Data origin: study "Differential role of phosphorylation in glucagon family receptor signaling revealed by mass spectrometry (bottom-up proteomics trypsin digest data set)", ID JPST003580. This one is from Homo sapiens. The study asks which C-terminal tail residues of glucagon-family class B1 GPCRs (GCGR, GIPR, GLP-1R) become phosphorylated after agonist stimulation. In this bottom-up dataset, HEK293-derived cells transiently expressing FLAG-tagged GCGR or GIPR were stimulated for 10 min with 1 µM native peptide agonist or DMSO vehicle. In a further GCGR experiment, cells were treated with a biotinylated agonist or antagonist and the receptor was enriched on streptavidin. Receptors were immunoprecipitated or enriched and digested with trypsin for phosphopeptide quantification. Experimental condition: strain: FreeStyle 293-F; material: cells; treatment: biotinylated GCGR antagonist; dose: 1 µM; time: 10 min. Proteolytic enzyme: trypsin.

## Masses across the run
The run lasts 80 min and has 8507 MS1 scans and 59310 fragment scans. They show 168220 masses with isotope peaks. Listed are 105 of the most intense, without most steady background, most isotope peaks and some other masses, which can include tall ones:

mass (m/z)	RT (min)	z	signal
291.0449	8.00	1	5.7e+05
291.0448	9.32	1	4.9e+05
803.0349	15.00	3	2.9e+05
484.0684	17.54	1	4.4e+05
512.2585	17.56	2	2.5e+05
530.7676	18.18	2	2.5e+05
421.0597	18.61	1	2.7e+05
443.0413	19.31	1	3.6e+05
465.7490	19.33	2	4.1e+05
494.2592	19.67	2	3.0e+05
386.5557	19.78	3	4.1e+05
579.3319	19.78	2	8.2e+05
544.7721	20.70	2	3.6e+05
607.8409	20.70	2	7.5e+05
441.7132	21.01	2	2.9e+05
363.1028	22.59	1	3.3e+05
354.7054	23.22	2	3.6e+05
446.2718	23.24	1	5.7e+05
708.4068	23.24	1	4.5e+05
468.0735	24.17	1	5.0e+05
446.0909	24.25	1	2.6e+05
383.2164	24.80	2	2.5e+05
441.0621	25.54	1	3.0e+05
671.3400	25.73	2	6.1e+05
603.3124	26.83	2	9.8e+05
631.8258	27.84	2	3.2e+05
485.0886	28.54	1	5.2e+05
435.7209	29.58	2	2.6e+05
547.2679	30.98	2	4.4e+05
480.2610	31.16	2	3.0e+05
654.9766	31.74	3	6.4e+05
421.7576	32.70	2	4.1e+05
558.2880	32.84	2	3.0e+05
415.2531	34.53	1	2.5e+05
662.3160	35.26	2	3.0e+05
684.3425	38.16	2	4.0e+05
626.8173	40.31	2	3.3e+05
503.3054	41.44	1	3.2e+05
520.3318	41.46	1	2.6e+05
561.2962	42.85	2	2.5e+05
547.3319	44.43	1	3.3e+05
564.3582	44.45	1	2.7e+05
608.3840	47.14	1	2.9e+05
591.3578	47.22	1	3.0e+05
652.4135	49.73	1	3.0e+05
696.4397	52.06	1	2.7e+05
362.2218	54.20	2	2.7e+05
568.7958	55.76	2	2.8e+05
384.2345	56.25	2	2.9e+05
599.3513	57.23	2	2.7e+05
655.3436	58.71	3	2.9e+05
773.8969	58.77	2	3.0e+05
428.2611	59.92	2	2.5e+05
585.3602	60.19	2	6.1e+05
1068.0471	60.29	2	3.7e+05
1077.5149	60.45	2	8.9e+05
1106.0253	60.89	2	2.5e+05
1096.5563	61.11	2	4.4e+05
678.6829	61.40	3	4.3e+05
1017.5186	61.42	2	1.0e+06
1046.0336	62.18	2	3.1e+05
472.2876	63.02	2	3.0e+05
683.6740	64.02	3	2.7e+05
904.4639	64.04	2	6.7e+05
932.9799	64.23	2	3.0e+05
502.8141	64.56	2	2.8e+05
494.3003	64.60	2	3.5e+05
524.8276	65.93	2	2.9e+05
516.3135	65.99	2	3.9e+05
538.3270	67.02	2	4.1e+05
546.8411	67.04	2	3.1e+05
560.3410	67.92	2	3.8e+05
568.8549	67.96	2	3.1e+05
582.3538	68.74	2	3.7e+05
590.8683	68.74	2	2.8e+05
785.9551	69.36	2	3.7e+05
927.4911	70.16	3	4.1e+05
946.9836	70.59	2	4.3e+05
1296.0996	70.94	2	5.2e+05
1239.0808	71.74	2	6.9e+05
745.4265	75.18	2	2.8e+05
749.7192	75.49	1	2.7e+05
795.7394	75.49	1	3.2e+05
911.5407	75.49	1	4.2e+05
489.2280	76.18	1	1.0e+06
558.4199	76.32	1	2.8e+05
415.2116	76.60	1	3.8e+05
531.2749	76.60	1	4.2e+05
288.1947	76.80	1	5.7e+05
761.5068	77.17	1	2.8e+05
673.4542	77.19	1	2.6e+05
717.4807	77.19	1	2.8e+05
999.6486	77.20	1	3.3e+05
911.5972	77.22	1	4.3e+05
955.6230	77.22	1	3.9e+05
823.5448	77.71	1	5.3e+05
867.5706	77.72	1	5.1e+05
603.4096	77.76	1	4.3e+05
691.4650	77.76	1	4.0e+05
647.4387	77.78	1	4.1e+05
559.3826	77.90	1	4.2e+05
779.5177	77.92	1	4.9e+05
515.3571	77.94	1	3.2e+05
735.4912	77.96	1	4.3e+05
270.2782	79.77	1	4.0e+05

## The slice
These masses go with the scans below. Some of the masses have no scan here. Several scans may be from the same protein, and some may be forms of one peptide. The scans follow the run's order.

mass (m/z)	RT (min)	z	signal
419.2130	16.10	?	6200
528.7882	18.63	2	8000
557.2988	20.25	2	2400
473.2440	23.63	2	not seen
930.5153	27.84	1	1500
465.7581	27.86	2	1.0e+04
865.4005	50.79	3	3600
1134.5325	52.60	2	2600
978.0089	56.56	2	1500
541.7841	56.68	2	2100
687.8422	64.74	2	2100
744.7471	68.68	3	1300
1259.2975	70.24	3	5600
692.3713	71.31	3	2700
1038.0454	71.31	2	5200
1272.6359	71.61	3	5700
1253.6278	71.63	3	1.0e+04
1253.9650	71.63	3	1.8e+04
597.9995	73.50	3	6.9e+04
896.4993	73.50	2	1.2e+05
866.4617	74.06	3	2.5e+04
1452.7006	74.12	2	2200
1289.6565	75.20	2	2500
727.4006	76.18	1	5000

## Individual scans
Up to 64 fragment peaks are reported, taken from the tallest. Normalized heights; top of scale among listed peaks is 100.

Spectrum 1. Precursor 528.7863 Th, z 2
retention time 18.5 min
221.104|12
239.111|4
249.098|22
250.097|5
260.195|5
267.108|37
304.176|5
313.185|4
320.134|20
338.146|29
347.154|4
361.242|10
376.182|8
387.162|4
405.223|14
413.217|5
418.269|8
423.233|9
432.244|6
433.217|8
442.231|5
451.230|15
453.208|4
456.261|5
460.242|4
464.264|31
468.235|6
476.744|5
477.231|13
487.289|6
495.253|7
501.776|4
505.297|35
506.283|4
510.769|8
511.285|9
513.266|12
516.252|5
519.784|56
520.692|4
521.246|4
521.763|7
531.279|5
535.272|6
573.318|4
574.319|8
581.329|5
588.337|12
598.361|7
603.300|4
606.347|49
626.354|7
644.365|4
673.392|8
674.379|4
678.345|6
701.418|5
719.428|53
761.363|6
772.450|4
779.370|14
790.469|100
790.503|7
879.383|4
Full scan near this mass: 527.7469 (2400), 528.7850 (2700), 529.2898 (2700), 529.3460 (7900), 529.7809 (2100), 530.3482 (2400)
Interpreted peaks: y(8) (790.469); prec-H2O²⁺ (519.784); y(7) (719.428); y(6) (606.347); b(2) (267.108); y(5) (505.297); y(9)²⁺ (464.264); b(3) (338.146); b(2)-H2O (249.098); b(3)-H2O (320.134); b(4) (451.230); b(8)-H2O (779.370); y(6)-H2O (588.337); y(3) (361.242); a(4) (423.233); b(4)-H2O (433.217); y(4) (418.269); y(5)-H2O (487.289); y(2) (260.195); y(7)-H2O (701.418); a(2) (239.111); y(8)-H2O (772.450); internal TSGT (347.154)
Leading candidate: EHALTSGTIK
Chance of being right: 99%
From: Elongin-C (ELOC, Q15369)

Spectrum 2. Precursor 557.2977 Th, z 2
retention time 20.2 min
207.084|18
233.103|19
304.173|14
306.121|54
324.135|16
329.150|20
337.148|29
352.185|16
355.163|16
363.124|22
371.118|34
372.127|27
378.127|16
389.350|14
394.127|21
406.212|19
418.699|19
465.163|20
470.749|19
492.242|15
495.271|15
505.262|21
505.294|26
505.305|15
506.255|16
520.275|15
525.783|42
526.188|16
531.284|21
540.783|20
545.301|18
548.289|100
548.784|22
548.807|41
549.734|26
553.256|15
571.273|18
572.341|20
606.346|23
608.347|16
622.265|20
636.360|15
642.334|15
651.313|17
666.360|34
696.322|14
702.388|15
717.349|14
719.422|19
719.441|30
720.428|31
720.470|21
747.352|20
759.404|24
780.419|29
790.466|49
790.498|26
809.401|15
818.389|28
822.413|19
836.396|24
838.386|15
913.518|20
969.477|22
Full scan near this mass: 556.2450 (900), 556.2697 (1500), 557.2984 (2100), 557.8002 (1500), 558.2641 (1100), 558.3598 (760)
Relative to scan 1, the neutral mass is about 57.02 Da heavier. Recurring here: that scan's y(5), y(6), y(7) and y(8). Moved by the same mass: scan 1's b(2) to 324.135.
Interpreted peaks: prec-H2O²⁺ (548.289); b(2)-H2O (306.121); y(8) (790.466); y(5) (505.294); b(8)-H2O (836.396); y(6) (606.346); prec-NH3²⁺ (548.784); y(7) (719.422); b(8)-H2O²⁺ (418.699); b(2) (324.135); b(6) (696.322)
Leading candidate: (cam)-EHALTSGTIK
Chance of being right: 50%
Other contenders: EH(cam)ALTSGTIK 20%; anything else 30%
Localization is not certain.
From: Elongin-C (ELOC, Q15369), if the peptide is right

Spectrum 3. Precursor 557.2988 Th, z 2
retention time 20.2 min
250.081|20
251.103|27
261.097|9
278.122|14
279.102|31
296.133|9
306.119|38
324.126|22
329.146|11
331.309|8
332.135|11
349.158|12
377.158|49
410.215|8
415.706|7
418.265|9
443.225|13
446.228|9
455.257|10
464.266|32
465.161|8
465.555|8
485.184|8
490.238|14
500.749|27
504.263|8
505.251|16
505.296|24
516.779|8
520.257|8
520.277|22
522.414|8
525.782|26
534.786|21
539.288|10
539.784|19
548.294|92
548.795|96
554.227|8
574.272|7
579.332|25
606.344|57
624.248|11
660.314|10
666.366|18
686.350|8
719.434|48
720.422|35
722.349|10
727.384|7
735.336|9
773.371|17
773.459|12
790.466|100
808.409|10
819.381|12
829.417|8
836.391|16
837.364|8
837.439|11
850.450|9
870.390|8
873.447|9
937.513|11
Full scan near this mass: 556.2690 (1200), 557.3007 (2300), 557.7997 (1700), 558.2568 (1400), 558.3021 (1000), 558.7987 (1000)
Relative to scan 1, this peptide measures about 57.03 Da heavier. The peaks in common include that scan's y(4), y(5), y(6), y(7), y(8) and y(9)²⁺. Shifted by that mass: scan 1's b(2) to 324.126.
Interpreted peaks: y(8) (790.466); prec-H2O²⁺ iso1 (548.795); prec-H2O²⁺ (548.294); y(6) (606.344); b(3)-H2O (377.158); y(7) (719.434); b(2)-H2O (306.119); y(9)²⁺ (464.266); y(5) (505.296); b(2) (324.126); b(8)-H2O (836.391); b(4)-H2O (490.238); y(9)-H2O²⁺ (455.257); y(4) (418.265); a(2) (296.133); b(7)-H2O (735.336)
Leading candidate: (cam)-EHALTSGTIK
Chance of being right: 75%
Other contenders: E(cam)HALTSGTIK 10%; anything else 15%
Localization is not certain.
From: Elongin-C (ELOC, Q15369)

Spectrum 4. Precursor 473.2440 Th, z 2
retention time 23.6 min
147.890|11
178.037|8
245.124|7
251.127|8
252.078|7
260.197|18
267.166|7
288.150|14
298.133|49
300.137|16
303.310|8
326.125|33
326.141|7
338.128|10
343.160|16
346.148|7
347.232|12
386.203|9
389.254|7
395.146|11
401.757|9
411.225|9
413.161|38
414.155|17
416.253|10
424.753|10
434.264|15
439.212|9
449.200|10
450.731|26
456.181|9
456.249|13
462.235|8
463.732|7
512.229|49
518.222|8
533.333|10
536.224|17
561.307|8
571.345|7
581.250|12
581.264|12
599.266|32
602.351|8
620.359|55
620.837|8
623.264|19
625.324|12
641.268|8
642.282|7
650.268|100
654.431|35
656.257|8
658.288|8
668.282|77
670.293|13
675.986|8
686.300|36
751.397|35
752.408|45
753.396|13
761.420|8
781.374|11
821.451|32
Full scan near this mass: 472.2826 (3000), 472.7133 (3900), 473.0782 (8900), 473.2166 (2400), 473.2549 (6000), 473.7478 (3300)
Interpreted peaks: b(6)-H2O (668.282); y(6) (620.359); b(4) (512.229); a(2) (298.133); b(3) (413.161); b(6) (686.300); y(7) (751.397); b(2) (326.125); b(5) (599.266); y(2) (260.197); b(5)²⁺ (300.137); y(4) (434.264); b(5)-H2O (581.250); y(3) (347.232); b(7)-H2O (781.374); b(3)-H2O (395.146); y(5) (533.333); y(4)-H2O (416.253); y(6)-H2O (602.351); y(5)²⁺ (267.166)
Leading candidate: (cam)-HMSVSSIK
Chance of being right: 80%
Other contenders: H(cam)MSVSSIK 10%
Localization is not certain.
From: Replication protein A 32 kDa subunit (RPA2, P15927)

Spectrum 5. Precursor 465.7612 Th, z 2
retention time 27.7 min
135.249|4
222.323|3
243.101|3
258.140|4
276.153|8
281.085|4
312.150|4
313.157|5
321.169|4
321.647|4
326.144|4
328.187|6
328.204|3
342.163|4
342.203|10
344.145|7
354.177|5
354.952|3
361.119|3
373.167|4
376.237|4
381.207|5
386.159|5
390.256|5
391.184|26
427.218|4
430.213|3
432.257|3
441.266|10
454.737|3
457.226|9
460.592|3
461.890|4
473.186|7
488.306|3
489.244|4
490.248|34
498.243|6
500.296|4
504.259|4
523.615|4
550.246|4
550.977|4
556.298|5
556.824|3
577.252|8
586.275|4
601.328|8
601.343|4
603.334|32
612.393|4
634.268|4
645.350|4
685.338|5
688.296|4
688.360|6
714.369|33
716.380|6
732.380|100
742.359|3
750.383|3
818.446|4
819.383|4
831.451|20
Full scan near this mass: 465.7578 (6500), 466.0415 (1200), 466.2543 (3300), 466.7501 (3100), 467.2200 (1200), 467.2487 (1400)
Interpreted peaks: y(6) (732.380); y(4) (490.248); y(6)-H2O (714.369); y(5) (603.334); y(3) (391.184); y(7) (831.451); b(4) (441.266); internal VEI (342.203); internal EIVD (457.226); y(2) (276.153); internal VDE (344.145); b(3) (328.187); y(3)-H2O (373.167)
Leading candidate: VVEIVDEK
Chance of being right: 99%
From: La-related protein 1 (LARP1, Q6PKG0)

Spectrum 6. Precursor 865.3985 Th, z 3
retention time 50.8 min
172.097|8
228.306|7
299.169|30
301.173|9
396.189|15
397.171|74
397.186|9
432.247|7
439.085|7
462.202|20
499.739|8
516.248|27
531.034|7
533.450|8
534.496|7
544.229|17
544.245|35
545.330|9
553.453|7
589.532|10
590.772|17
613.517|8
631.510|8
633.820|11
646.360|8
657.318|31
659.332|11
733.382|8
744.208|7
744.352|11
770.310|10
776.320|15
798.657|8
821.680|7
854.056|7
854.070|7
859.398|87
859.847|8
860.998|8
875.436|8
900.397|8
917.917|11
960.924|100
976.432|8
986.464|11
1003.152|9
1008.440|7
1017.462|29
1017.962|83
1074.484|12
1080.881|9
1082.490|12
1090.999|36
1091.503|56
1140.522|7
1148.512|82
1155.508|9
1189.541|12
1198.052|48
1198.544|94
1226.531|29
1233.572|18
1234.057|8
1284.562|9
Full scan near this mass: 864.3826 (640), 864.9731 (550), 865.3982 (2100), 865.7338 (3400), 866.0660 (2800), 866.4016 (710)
Interpreted peaks: y(16)²⁺ (960.924); y(20)²⁺ iso1 (1198.544); prec-H2O³⁺ (859.398); y(19)²⁺ (1148.512); b(4)-NH3 (397.171); y(18)²⁺ iso1 (1091.503); y(20)²⁺ (1198.052); y(18)²⁺ (1090.999); b(5)-NH3 (544.245); b(6)-NH3 (657.318); b(3) (299.169); y(17)²⁺ (1017.462); y(10) (1226.531); y(21)²⁺ (1233.572); y(6) (776.320); b(4)-H2O (396.189); b(19)²⁺ (1082.490); y(20)-NH3²⁺ (1189.541); b(7)-NH3 (744.352); b(9)-H2O (986.464); y(8) (976.432); b(8) (875.436); y(17)-H2O²⁺ (1008.440)
Leading candidate: QAVDFLSNEGH(cam)IYSTVDDDHFK
Chance of being right: 70%
Other contenders: QAVDFLSNE(cam)GHIYSTVDDDHFK 5%; anything else 25%
Localization is not certain.
From: Replication protein A 32 kDa subunit (RPA2, P15927), if the peptide is right

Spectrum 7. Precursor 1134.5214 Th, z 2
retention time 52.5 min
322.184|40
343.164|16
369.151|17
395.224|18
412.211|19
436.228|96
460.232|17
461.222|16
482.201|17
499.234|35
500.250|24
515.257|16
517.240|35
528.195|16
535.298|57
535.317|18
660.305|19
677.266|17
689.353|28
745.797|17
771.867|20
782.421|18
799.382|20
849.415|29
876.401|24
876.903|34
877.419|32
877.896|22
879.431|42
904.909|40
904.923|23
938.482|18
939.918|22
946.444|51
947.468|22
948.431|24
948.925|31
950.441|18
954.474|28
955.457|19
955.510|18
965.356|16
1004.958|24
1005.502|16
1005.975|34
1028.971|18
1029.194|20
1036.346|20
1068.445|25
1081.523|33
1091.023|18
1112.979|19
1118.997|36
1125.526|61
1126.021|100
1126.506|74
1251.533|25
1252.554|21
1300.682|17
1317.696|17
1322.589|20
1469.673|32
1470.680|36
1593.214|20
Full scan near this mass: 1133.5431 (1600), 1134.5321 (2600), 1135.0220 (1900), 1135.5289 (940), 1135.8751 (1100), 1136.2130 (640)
Interpreted peaks: prec-NH3²⁺ (1126.021); y(3) (436.228); prec-H2O²⁺ (1125.526); y(4) (535.298); b(9) (946.444); y(7) (879.431); y(16)²⁺ (904.909); y(2) (322.184); y(12) iso1 (1470.680); b(5)-H2O (499.234); b(5) (517.240); y(15)²⁺ iso1 (876.903); y(12) (1469.673); y(17)²⁺ iso1 (948.925); y(15)²⁺ (876.401); y(17)²⁺ (948.431); y(18)²⁺ (1004.958); y(17)-NH3²⁺ (939.918); b(8) (799.382); y(11) (1322.589)
Leading candidate: (cam)-AMLSGPGQFAENETNEVNFR
Chance of being right: 70%
Other contenders: anything else 30%
From: Elongin-C (ELOC, Q15369), if the peptide is right

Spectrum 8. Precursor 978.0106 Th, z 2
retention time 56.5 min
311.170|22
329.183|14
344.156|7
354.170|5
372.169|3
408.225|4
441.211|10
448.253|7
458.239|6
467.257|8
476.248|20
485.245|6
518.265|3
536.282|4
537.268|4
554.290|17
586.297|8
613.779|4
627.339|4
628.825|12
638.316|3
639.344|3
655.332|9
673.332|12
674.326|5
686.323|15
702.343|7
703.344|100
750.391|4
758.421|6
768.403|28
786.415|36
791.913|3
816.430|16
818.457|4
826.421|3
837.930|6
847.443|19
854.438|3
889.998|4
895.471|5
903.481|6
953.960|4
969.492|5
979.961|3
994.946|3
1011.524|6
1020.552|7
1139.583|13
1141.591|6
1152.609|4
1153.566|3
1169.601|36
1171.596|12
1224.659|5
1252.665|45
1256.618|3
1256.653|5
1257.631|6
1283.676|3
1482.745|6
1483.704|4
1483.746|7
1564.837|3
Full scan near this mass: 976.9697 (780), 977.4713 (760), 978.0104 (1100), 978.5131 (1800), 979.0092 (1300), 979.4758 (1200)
Interpreted peaks: y(6) (703.344); b(11) (1252.665); y(10) (1169.601); b(7) (786.415); b(7)-H2O (768.403); internal PSQQL (554.290); y(7) (816.430); y(6)-NH3 (686.323); b(10) (1139.583); b(6) (673.332); internal PSQQ (441.211); b(5) (586.297); internal SQQ (344.156); b(9) (1011.524); a(7) (758.421); b(15)-H2O²⁺ (837.930); b(16)²⁺ (903.481); b(4) (485.245); prec-NH3²⁺ (969.492); y(16)-H2O²⁺ (895.471); b(3) (372.169)
Leading candidate: FSHLTSLPQQLPSQQLM
Chance of being right: 99%
From: La-related protein 1 (LARP1, Q6PKG0)

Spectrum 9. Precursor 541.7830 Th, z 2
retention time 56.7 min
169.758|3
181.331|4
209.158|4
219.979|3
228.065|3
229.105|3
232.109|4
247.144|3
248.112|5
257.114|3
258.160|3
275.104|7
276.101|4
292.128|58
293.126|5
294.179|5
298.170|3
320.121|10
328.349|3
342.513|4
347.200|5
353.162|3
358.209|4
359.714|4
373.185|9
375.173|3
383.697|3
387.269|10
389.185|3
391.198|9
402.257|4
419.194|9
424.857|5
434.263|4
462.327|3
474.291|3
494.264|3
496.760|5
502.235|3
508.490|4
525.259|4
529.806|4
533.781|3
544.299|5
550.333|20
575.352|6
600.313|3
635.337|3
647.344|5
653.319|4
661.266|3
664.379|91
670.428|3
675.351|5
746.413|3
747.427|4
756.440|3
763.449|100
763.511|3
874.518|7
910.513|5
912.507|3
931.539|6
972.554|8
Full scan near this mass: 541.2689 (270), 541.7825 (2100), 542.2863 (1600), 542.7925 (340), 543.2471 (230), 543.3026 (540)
Interpreted peaks: y(6) (763.449); y(5) (664.379); a(2) (292.128); y(4) (550.333); y(3) (387.269); b(2) (320.121); b(3) (419.194); a(3) (391.198); y(5)-NH3 (647.344); y(7) (910.513); internal FV (247.144); y(6)-NH3 (746.413)
Leading candidate: (cam)-DFVNYLVR
Chance of being right: 80%
Other contenders: D(cam)FVNYLVR 10%
Localization is not certain.
From: ATP-dependent RNA helicase A (DHX9, Q08211)

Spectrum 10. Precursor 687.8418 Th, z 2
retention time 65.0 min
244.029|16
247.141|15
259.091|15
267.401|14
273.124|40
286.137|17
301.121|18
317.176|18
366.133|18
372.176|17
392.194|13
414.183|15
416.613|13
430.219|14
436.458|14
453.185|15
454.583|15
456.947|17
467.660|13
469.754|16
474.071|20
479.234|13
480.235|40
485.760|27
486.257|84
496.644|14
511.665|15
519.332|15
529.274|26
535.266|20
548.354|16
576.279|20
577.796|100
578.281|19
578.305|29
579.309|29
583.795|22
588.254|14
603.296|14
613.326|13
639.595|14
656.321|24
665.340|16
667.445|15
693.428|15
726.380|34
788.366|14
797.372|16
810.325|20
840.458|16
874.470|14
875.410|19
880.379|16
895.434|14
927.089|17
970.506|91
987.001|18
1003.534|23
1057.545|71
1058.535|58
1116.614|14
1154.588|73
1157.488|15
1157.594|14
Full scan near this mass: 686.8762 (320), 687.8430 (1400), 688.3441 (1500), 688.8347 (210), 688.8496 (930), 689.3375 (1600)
Interpreted peaks: y(10)²⁺ (577.796); y(8) (970.506); y(10) (1154.588); y(9) (1057.545); y(6) (726.380); y(5) (579.309); y(8)²⁺ (485.760); y(9)²⁺ (529.274); internal PSPFF (576.279); b(7) (895.434); internal PFF (392.194)
Leading candidate: (cam)-YPSPFFVFGEK
Chance of being right: 85%
Other contenders: anything else 15%
From: ATP-dependent RNA helicase A (DHX9, Q08211)

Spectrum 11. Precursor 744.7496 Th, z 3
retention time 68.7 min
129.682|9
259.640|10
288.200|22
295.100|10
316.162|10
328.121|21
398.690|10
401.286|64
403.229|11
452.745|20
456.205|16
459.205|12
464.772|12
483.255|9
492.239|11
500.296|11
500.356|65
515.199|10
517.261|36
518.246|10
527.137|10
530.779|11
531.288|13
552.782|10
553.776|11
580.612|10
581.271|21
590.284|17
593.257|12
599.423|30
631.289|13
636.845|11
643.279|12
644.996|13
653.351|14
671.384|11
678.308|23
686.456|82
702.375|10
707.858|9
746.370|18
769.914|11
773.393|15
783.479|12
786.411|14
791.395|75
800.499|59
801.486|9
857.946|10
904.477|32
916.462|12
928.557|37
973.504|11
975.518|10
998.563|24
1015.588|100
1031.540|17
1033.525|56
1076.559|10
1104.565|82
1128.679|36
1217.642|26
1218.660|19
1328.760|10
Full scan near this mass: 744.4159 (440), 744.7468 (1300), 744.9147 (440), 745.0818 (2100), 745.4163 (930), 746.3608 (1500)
Interpreted peaks: y(9) (1015.588); y(6) (686.456); b(9) (1104.565); b(6) (791.395); y(4) (500.356); y(3) (401.286); y(7) (800.499); b(8) (1033.525); y(8) (928.557); b(8)²⁺ (517.261); y(10) (1128.679); b(7) (904.477); y(5) (599.423); b(10) (1217.642); y(9)-NH3 (998.563); b(5) (678.308); y(2) (288.200); b(7)²⁺ (452.745); b(6)-H2O (773.393); y(7)-NH3 (783.479); internal ESEI (459.205); a(9) (1076.559); b(15)-H2O²⁺ (857.946); b(2)-NH3 (316.162); b(9)²⁺ (552.782); y(12) (1328.760); b(12)-H2O²⁺ (707.858)
Leading candidate: (cam)-KFESEILEAISQNSVVIIR
Chance of being right: 60%
Other contenders: KFESE(cam)ILEAISQNSVVIIR 15%; KFE(cam)SEILEAISQNSVVIIR 5%; K(cam)FESEILEAISQNSVVIIR 5%
Localization is not certain.
From: ATP-dependent RNA helicase A (DHX9, Q08211)

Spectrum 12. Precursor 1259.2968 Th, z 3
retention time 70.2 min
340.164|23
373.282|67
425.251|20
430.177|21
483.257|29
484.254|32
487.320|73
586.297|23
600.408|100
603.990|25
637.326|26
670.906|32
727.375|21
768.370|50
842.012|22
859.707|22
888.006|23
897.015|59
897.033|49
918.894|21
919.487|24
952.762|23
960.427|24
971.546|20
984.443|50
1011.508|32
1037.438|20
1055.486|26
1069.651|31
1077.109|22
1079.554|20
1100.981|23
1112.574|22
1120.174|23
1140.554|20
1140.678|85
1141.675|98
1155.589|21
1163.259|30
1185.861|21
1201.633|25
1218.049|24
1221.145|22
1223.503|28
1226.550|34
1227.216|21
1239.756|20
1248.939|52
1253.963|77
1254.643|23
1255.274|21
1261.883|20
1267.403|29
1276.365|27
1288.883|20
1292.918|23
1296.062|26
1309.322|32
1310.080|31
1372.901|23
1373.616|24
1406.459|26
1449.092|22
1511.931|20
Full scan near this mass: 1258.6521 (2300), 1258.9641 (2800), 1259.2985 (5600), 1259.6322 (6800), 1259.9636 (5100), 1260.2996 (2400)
Interpreted peaks: y(5) (600.408); y(10) iso1 (1141.675); y(10) (1140.678); y(4) (487.320); y(3) (373.282); y(17)²⁺ (897.015); b(10) (984.443); b(8) (768.370); b(13) (1226.550); y(12)²⁺ (670.906); y(9) (1069.651); b(5) (483.257); b(7) (637.326); b(11) (1055.486); y(23)²⁺ (1201.633); b(14) (1373.616); internal PANG (340.164); y(17)-H2O²⁺ (888.006); internal M(ox)PAN (430.177); y(11) (1239.756)
Leading candidate: APISNPGMSEAGNFGGNSFM(ox)PANGLTVAQNQVLNLIK as its M+1 isotope
Chance of being right: 85%
Other contenders: anything else 15%
From: Replication protein A 32 kDa subunit (RPA2, P15927)

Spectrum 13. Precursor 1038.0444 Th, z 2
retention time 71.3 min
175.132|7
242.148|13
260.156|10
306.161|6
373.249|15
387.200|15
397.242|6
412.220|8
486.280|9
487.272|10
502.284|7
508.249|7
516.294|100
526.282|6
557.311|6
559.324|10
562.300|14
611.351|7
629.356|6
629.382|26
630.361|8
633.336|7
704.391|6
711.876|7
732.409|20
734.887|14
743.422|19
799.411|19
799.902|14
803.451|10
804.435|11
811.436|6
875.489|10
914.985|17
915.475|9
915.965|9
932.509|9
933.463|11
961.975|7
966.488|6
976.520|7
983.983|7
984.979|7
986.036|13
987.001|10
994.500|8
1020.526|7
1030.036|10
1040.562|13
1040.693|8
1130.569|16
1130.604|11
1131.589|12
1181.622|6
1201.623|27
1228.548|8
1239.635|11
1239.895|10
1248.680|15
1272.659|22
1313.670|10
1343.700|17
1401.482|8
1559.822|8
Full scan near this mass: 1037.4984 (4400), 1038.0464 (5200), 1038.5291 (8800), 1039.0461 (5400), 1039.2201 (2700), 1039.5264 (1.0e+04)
Interpreted peaks: y(4) (516.294); y(10) (1201.623); y(5) (629.382); y(11) (1272.659); b(7) (732.409); y(6) (743.422); y(12) (1343.700); y(17)²⁺ (914.985); y(9) (1130.569); b(5) (562.300); internal AAV (242.148); b(8) (803.451); b(15) (1559.822); b(6) (633.336); y(2) (306.161); internal PFAAVA (557.311)
Leading candidate: FVPFAAVAAANC(cam)INIPLMR
Chance of being right: 99%
From: Sideroflexin-1 (SFXN1, Q9H9B4) (or a close relative)

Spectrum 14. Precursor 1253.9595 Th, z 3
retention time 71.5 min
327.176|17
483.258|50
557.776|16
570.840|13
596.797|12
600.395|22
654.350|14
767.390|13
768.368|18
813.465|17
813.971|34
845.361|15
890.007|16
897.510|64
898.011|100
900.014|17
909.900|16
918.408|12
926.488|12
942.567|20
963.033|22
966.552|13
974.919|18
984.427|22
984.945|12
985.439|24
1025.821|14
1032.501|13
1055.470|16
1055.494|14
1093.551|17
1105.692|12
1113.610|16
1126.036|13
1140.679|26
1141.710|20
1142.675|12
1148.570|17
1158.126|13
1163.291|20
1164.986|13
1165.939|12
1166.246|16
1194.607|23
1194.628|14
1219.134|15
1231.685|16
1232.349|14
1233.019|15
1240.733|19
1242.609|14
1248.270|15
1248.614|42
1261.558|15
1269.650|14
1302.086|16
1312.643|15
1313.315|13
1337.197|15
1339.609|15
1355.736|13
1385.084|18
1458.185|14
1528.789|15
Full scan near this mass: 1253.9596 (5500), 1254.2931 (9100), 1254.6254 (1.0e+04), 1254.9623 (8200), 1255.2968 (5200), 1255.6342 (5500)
Interpreted peaks: none made
Leading candidate: no peptide assigned

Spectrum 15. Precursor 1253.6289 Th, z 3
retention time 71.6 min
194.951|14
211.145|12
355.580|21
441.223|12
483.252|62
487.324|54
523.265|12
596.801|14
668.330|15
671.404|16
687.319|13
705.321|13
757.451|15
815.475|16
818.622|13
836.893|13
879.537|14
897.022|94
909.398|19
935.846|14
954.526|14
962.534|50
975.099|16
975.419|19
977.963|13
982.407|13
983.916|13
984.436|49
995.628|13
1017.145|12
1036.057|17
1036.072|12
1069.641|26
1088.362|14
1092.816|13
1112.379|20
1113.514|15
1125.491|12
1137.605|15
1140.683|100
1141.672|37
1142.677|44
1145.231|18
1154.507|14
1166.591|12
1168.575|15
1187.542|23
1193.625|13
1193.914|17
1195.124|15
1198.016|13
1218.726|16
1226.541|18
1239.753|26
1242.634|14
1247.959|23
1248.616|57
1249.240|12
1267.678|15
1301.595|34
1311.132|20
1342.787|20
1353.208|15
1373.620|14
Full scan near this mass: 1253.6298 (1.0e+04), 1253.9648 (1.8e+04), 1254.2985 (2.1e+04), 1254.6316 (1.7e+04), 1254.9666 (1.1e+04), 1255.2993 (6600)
Interpreted peaks: y(10) (1140.683); y(17)²⁺ (897.022); b(5) (483.252); y(4) (487.324); y(18)²⁺ (962.534); b(10) (984.436); y(9) (1069.641); y(11) (1239.753); prec-NH3³⁺ (1247.959); b(13) (1226.541); b(14) (1373.620); y(23)²⁺ (1193.625); y(19)²⁺ (1036.072)
Leading candidate: APISNPGMSEAGNFGGNSFMPANGLTVAQNQVLNLIK
Chance of being right: 90%
From: Replication protein A 32 kDa subunit (RPA2, P15927)

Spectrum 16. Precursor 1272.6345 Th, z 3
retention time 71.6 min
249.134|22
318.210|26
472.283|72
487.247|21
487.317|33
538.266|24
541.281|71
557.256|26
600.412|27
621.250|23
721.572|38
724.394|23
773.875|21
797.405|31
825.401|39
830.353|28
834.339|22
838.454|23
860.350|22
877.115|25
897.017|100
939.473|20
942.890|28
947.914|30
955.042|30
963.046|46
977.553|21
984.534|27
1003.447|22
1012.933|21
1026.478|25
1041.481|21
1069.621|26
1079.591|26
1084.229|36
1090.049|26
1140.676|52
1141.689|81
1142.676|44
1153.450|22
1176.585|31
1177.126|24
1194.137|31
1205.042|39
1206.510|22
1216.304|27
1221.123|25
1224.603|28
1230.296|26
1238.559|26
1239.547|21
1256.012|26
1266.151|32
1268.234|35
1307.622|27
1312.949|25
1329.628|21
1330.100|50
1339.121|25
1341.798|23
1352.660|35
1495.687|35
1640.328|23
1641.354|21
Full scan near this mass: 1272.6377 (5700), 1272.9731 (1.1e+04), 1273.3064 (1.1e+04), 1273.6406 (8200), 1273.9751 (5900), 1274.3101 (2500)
Interpreted peaks: y(17)²⁺ (897.017); y(10) (1140.676); b(8) (825.401); y(4) (487.317); y(5) (600.412); y(9) (1069.621); y(20)²⁺ (1079.591); b(10) (1041.481)
Leading candidate: (cam)-APISNPGMSEAGNFGGNSFMPANGLTVAQNQVLNLIK
Chance of being right: 35%
Other contenders: anything else 65%
From: Replication protein A 32 kDa subunit (RPA2, P15927), if the peptide is right

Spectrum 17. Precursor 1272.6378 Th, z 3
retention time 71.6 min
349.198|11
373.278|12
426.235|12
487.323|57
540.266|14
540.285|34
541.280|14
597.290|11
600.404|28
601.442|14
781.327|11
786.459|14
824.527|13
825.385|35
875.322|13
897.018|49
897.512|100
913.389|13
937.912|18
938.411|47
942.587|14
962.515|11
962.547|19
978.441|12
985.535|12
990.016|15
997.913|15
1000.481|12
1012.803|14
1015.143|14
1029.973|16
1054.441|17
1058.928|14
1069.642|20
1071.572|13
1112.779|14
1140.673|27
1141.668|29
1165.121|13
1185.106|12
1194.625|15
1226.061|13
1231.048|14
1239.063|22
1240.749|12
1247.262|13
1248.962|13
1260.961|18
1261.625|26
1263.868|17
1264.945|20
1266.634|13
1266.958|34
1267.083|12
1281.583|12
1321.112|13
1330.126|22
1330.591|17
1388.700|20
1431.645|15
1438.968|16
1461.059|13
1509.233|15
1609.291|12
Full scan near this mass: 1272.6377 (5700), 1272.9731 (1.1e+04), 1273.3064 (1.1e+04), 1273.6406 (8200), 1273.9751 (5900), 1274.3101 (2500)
Interpreted peaks: y(17)²⁺ iso1 (897.512); y(4) (487.323); y(17)²⁺ (897.018); b(8) (825.385); b(5) (540.285); prec-NH3³⁺ (1266.958); y(10) iso1 (1141.668); y(5) (600.404); y(10) (1140.673); y(9) (1069.642); y(18)²⁺ (962.547); prec-H2O³⁺ (1266.634); y(22)²⁺ (1165.121); y(23)-NH3²⁺ (1185.106); b(4) (426.235); y(3) (373.278)
Leading candidate: (cam)-APISNPGMSEAGNFGGNSFMPANGLTVAQNQVLNLIK
Chance of being right: 40%
Other contenders: anything else 60%
From: Replication protein A 32 kDa subunit (RPA2, P15927), if the peptide is right

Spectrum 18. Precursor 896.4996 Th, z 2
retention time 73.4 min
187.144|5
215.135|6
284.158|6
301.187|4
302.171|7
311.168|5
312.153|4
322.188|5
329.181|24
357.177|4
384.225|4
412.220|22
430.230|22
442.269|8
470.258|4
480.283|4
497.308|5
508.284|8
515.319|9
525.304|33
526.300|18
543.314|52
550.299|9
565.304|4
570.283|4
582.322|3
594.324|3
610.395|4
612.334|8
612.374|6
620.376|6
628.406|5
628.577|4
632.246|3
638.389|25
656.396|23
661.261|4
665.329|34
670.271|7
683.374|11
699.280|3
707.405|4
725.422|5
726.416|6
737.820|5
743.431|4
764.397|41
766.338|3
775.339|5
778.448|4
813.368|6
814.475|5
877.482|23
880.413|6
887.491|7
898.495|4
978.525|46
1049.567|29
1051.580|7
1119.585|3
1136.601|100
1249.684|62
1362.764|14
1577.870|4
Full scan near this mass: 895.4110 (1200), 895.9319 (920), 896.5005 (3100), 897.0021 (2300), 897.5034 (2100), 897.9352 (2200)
Interpreted peaks: y(10) (1136.601); y(11) (1249.684); b(5) (543.314); y(8) (978.525); y(6) (764.397); y(5) (665.329); b(5)-H2O (525.304); y(9) (1049.567); b(6)-H2O (638.389); internal ISQ (329.181); b(6) (656.396); y(7) (877.482); b(4)-H2O (412.220); b(4) (430.230); y(12) (1362.764); a(5) (515.319); y(4) (550.299); internal ISQL (442.269); prec-H2O²⁺ (887.491); b(3) (302.171); b(2) (215.135); b(3)-H2O (284.158); b(7)-NH3 (726.416); y(2) (322.188); b(7)-H2O (725.422); a(6) (628.406); a(2) (187.144); b(8) (814.475); y(14) (1577.870); b(7) (743.431); b(9)-NH3 (898.495); y(10)-NH3 (1119.585)
Leading candidate: TISQLLSATLVDEVFR
Chance of being right: 99%
From: Replication protein A 32 kDa subunit (RPA2, P15927)

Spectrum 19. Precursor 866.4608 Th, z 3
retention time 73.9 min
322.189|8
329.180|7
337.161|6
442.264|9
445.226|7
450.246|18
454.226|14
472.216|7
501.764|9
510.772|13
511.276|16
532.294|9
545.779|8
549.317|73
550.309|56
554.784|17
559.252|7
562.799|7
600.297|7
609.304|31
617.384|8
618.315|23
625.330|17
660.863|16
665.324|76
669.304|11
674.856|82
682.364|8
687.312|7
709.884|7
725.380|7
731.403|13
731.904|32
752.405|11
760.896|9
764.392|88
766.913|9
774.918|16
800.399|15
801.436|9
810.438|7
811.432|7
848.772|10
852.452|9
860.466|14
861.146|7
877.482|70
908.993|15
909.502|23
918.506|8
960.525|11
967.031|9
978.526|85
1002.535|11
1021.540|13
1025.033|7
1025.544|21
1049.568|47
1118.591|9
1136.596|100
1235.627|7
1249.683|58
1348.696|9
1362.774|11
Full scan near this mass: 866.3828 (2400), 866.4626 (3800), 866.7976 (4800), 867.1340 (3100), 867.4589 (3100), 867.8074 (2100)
Against scan 18, this peptide measures about 805.38 Da heavier. The peaks in common include that scan's y(5), y(6), y(7), y(8), y(9), y(10), y(11) and y(12). Moved by the same mass: that scan's b(4) to 1235.627 (b(11) here), b(5) to 1348.696 (b(12) here).
Interpreted peaks: y(10) (1136.596); y(6) (764.392); y(8) (978.526); b(12)²⁺ (674.856); y(5) (665.324); b(5) (549.317); y(7) (877.482); y(11) (1249.683); y(4) (550.309); y(9) (1049.568); b(11)-H2O²⁺ (609.304); b(17)-NH3²⁺ iso1 (909.502); b(11)²⁺ (618.315); b(4) (450.246); b(14)²⁺ (774.918); b(9)²⁺ iso1 (511.276); b(17)-NH3²⁺ (908.993); b(8)²⁺ (454.226); prec-H2O³⁺ (860.466); b(9)²⁺ (510.772); b(13)²⁺ (731.403); b(9)-H2O (1002.535); y(8)-H2O (960.525); y(12) (1362.774); y(10)-H2O (1118.591); b(18)²⁺ (967.031); b(9)-H2O²⁺ (501.764); b(15)-H2O²⁺ (801.436); internal ISQL (442.264); b(16)-NH3²⁺ (852.452); b(5)-NH3 (532.294); b(12) (1348.696); y(2) (322.189); b(10)-NH3²⁺ (545.779); b(15)²⁺ (810.438); internal PC(cam)TIS (559.252); internal PC(cam)TISQ (687.312); b(8)-H2O²⁺ (445.226); b(11) (1235.627); y(18)²⁺ (1025.033); b(3) (337.161)
Leading candidate: AQHIVPC(cam)TISQLLSATLVDEVFR
Chance of being right: 99%
From: Replication protein A 32 kDa subunit (RPA2, P15927)

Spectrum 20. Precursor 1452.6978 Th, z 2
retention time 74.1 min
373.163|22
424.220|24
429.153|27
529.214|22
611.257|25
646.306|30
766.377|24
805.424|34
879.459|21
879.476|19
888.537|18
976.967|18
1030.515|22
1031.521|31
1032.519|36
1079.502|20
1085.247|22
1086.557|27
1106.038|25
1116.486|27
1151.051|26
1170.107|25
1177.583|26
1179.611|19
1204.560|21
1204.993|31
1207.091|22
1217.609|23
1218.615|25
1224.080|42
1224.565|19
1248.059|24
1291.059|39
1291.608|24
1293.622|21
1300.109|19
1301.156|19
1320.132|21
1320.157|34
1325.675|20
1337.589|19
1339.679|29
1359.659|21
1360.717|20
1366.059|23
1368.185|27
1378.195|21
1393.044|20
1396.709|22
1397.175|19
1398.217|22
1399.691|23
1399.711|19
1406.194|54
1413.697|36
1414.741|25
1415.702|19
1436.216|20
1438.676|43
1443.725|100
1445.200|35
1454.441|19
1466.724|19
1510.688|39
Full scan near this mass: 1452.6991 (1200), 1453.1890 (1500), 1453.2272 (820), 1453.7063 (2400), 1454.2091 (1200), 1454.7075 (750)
Interpreted peaks: y(12) (1438.676); y(10) (1177.583); b(3) (424.220); b(7) (766.377); y(9) (1030.515); b(8) (879.459); b(14) (1466.724)
Leading candidate: IFYVGDAIC(cam)TIAAATC(cam)FPEPFINEGK
Chance of being right: 55%
Other contenders: anything else 45%
From: ATP-dependent RNA helicase A (DHX9, Q08211), if the peptide is right

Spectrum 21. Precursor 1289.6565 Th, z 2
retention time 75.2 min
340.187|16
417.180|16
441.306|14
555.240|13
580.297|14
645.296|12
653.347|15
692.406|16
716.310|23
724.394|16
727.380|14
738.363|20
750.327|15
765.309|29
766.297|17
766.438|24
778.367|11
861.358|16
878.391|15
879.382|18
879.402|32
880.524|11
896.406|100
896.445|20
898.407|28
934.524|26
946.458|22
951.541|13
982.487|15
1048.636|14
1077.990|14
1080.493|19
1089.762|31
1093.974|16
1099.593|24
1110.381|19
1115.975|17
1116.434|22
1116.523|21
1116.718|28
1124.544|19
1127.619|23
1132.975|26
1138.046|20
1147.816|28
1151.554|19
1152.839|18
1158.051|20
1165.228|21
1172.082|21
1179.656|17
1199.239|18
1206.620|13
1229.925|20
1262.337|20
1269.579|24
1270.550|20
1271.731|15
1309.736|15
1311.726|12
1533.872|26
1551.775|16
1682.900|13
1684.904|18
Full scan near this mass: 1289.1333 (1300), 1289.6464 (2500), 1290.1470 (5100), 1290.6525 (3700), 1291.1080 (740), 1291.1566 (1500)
Interpreted peaks: b(8) (896.406); b(7)-H2O (765.309); b(11) (1269.579); y(10) (1099.593); b(8)-NH3 (879.382); b(7)-NH3 (766.297); y(12) (1309.736); b(8)-H2O (878.391); y(15) (1682.900)
Leading candidate: YTNSSTEIPEFPIAPEIALELLM
Chance of being right: 60%
Other contenders: anything else 40%
From: Elongin-C (ELOC, Q15369), if the peptide is right

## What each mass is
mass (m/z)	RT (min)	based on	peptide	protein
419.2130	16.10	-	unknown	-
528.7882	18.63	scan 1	EHALTSGTIK	ELOC
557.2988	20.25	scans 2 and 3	(cam)-EHALTSGTIK (site uncertain)	ELOC
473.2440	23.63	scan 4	(cam)-HMSVSSIK (site uncertain)	RPA2
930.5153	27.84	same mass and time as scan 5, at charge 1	VVEIVDEK	LARP1
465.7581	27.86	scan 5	VVEIVDEK	LARP1
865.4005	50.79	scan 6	QAVDFLSNEGH(cam)IYSTVDDDHFK (uncertain)	RPA2, if the peptide is right
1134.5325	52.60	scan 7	(cam)-AMLSGPGQFAENETNEVNFR (uncertain)	ELOC, if the peptide is right
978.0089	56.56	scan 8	FSHLTSLPQQLPSQQLM	LARP1
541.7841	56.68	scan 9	(cam)-DFVNYLVR (site uncertain)	DHX9
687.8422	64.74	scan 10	(cam)-YPSPFFVFGEK	DHX9
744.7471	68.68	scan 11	(cam)-KFESEILEAISQNSVVIIR (site uncertain)	DHX9
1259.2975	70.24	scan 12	APISNPGMSEAGNFGGNSFM(ox)PANGLTVAQNQVLNLIK as its M+1 isotope	RPA2
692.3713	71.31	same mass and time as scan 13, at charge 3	FVPFAAVAAANC(cam)INIPLMR	SFXN1 (or a close relative)
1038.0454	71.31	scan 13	FVPFAAVAAANC(cam)INIPLMR	SFXN1 (or a close relative)
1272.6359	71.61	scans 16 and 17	(cam)-APISNPGMSEAGNFGGNSFMPANGLTVAQNQVLNLIK (only a guess)	RPA2, if the peptide is right
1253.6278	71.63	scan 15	APISNPGMSEAGNFGGNSFMPANGLTVAQNQVLNLIK	RPA2
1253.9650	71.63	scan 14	unknown	-
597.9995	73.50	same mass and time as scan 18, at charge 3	TISQLLSATLVDEVFR	RPA2
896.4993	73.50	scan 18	TISQLLSATLVDEVFR	RPA2
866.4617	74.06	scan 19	AQHIVPC(cam)TISQLLSATLVDEVFR	RPA2
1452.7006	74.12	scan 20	IFYVGDAIC(cam)TIAAATC(cam)FPEPFINEGK (uncertain)	DHX9, if the peptide is right
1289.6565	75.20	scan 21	YTNSSTEIPEFPIAPEIALELLM (uncertain)	ELOC, if the peptide is right
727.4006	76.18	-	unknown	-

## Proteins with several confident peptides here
- Scans 4, 12, 15, 18 and 19: 4 peptides of Replication protein A 32 kDa subunit (RPA2, P15927). These scans cover residues 43-65, 181-217 and 236-243 of its 270 residues. Scans 6, 16 and 17 may belong here too.
- Scans 5 and 8: 2 peptides of La-related protein 1 (LARP1, Q6PKG0). These scans cover residues 466-473 and 579-595 of its 1096 residues.
- Scans 9, 10 and 11: 3 peptides of ATP-dependent RNA helicase A (DHX9, Q08211). These scans cover residues 64-71, 392-410 and 1038-1048 of its 1270 residues. Scan 20 may belong here too.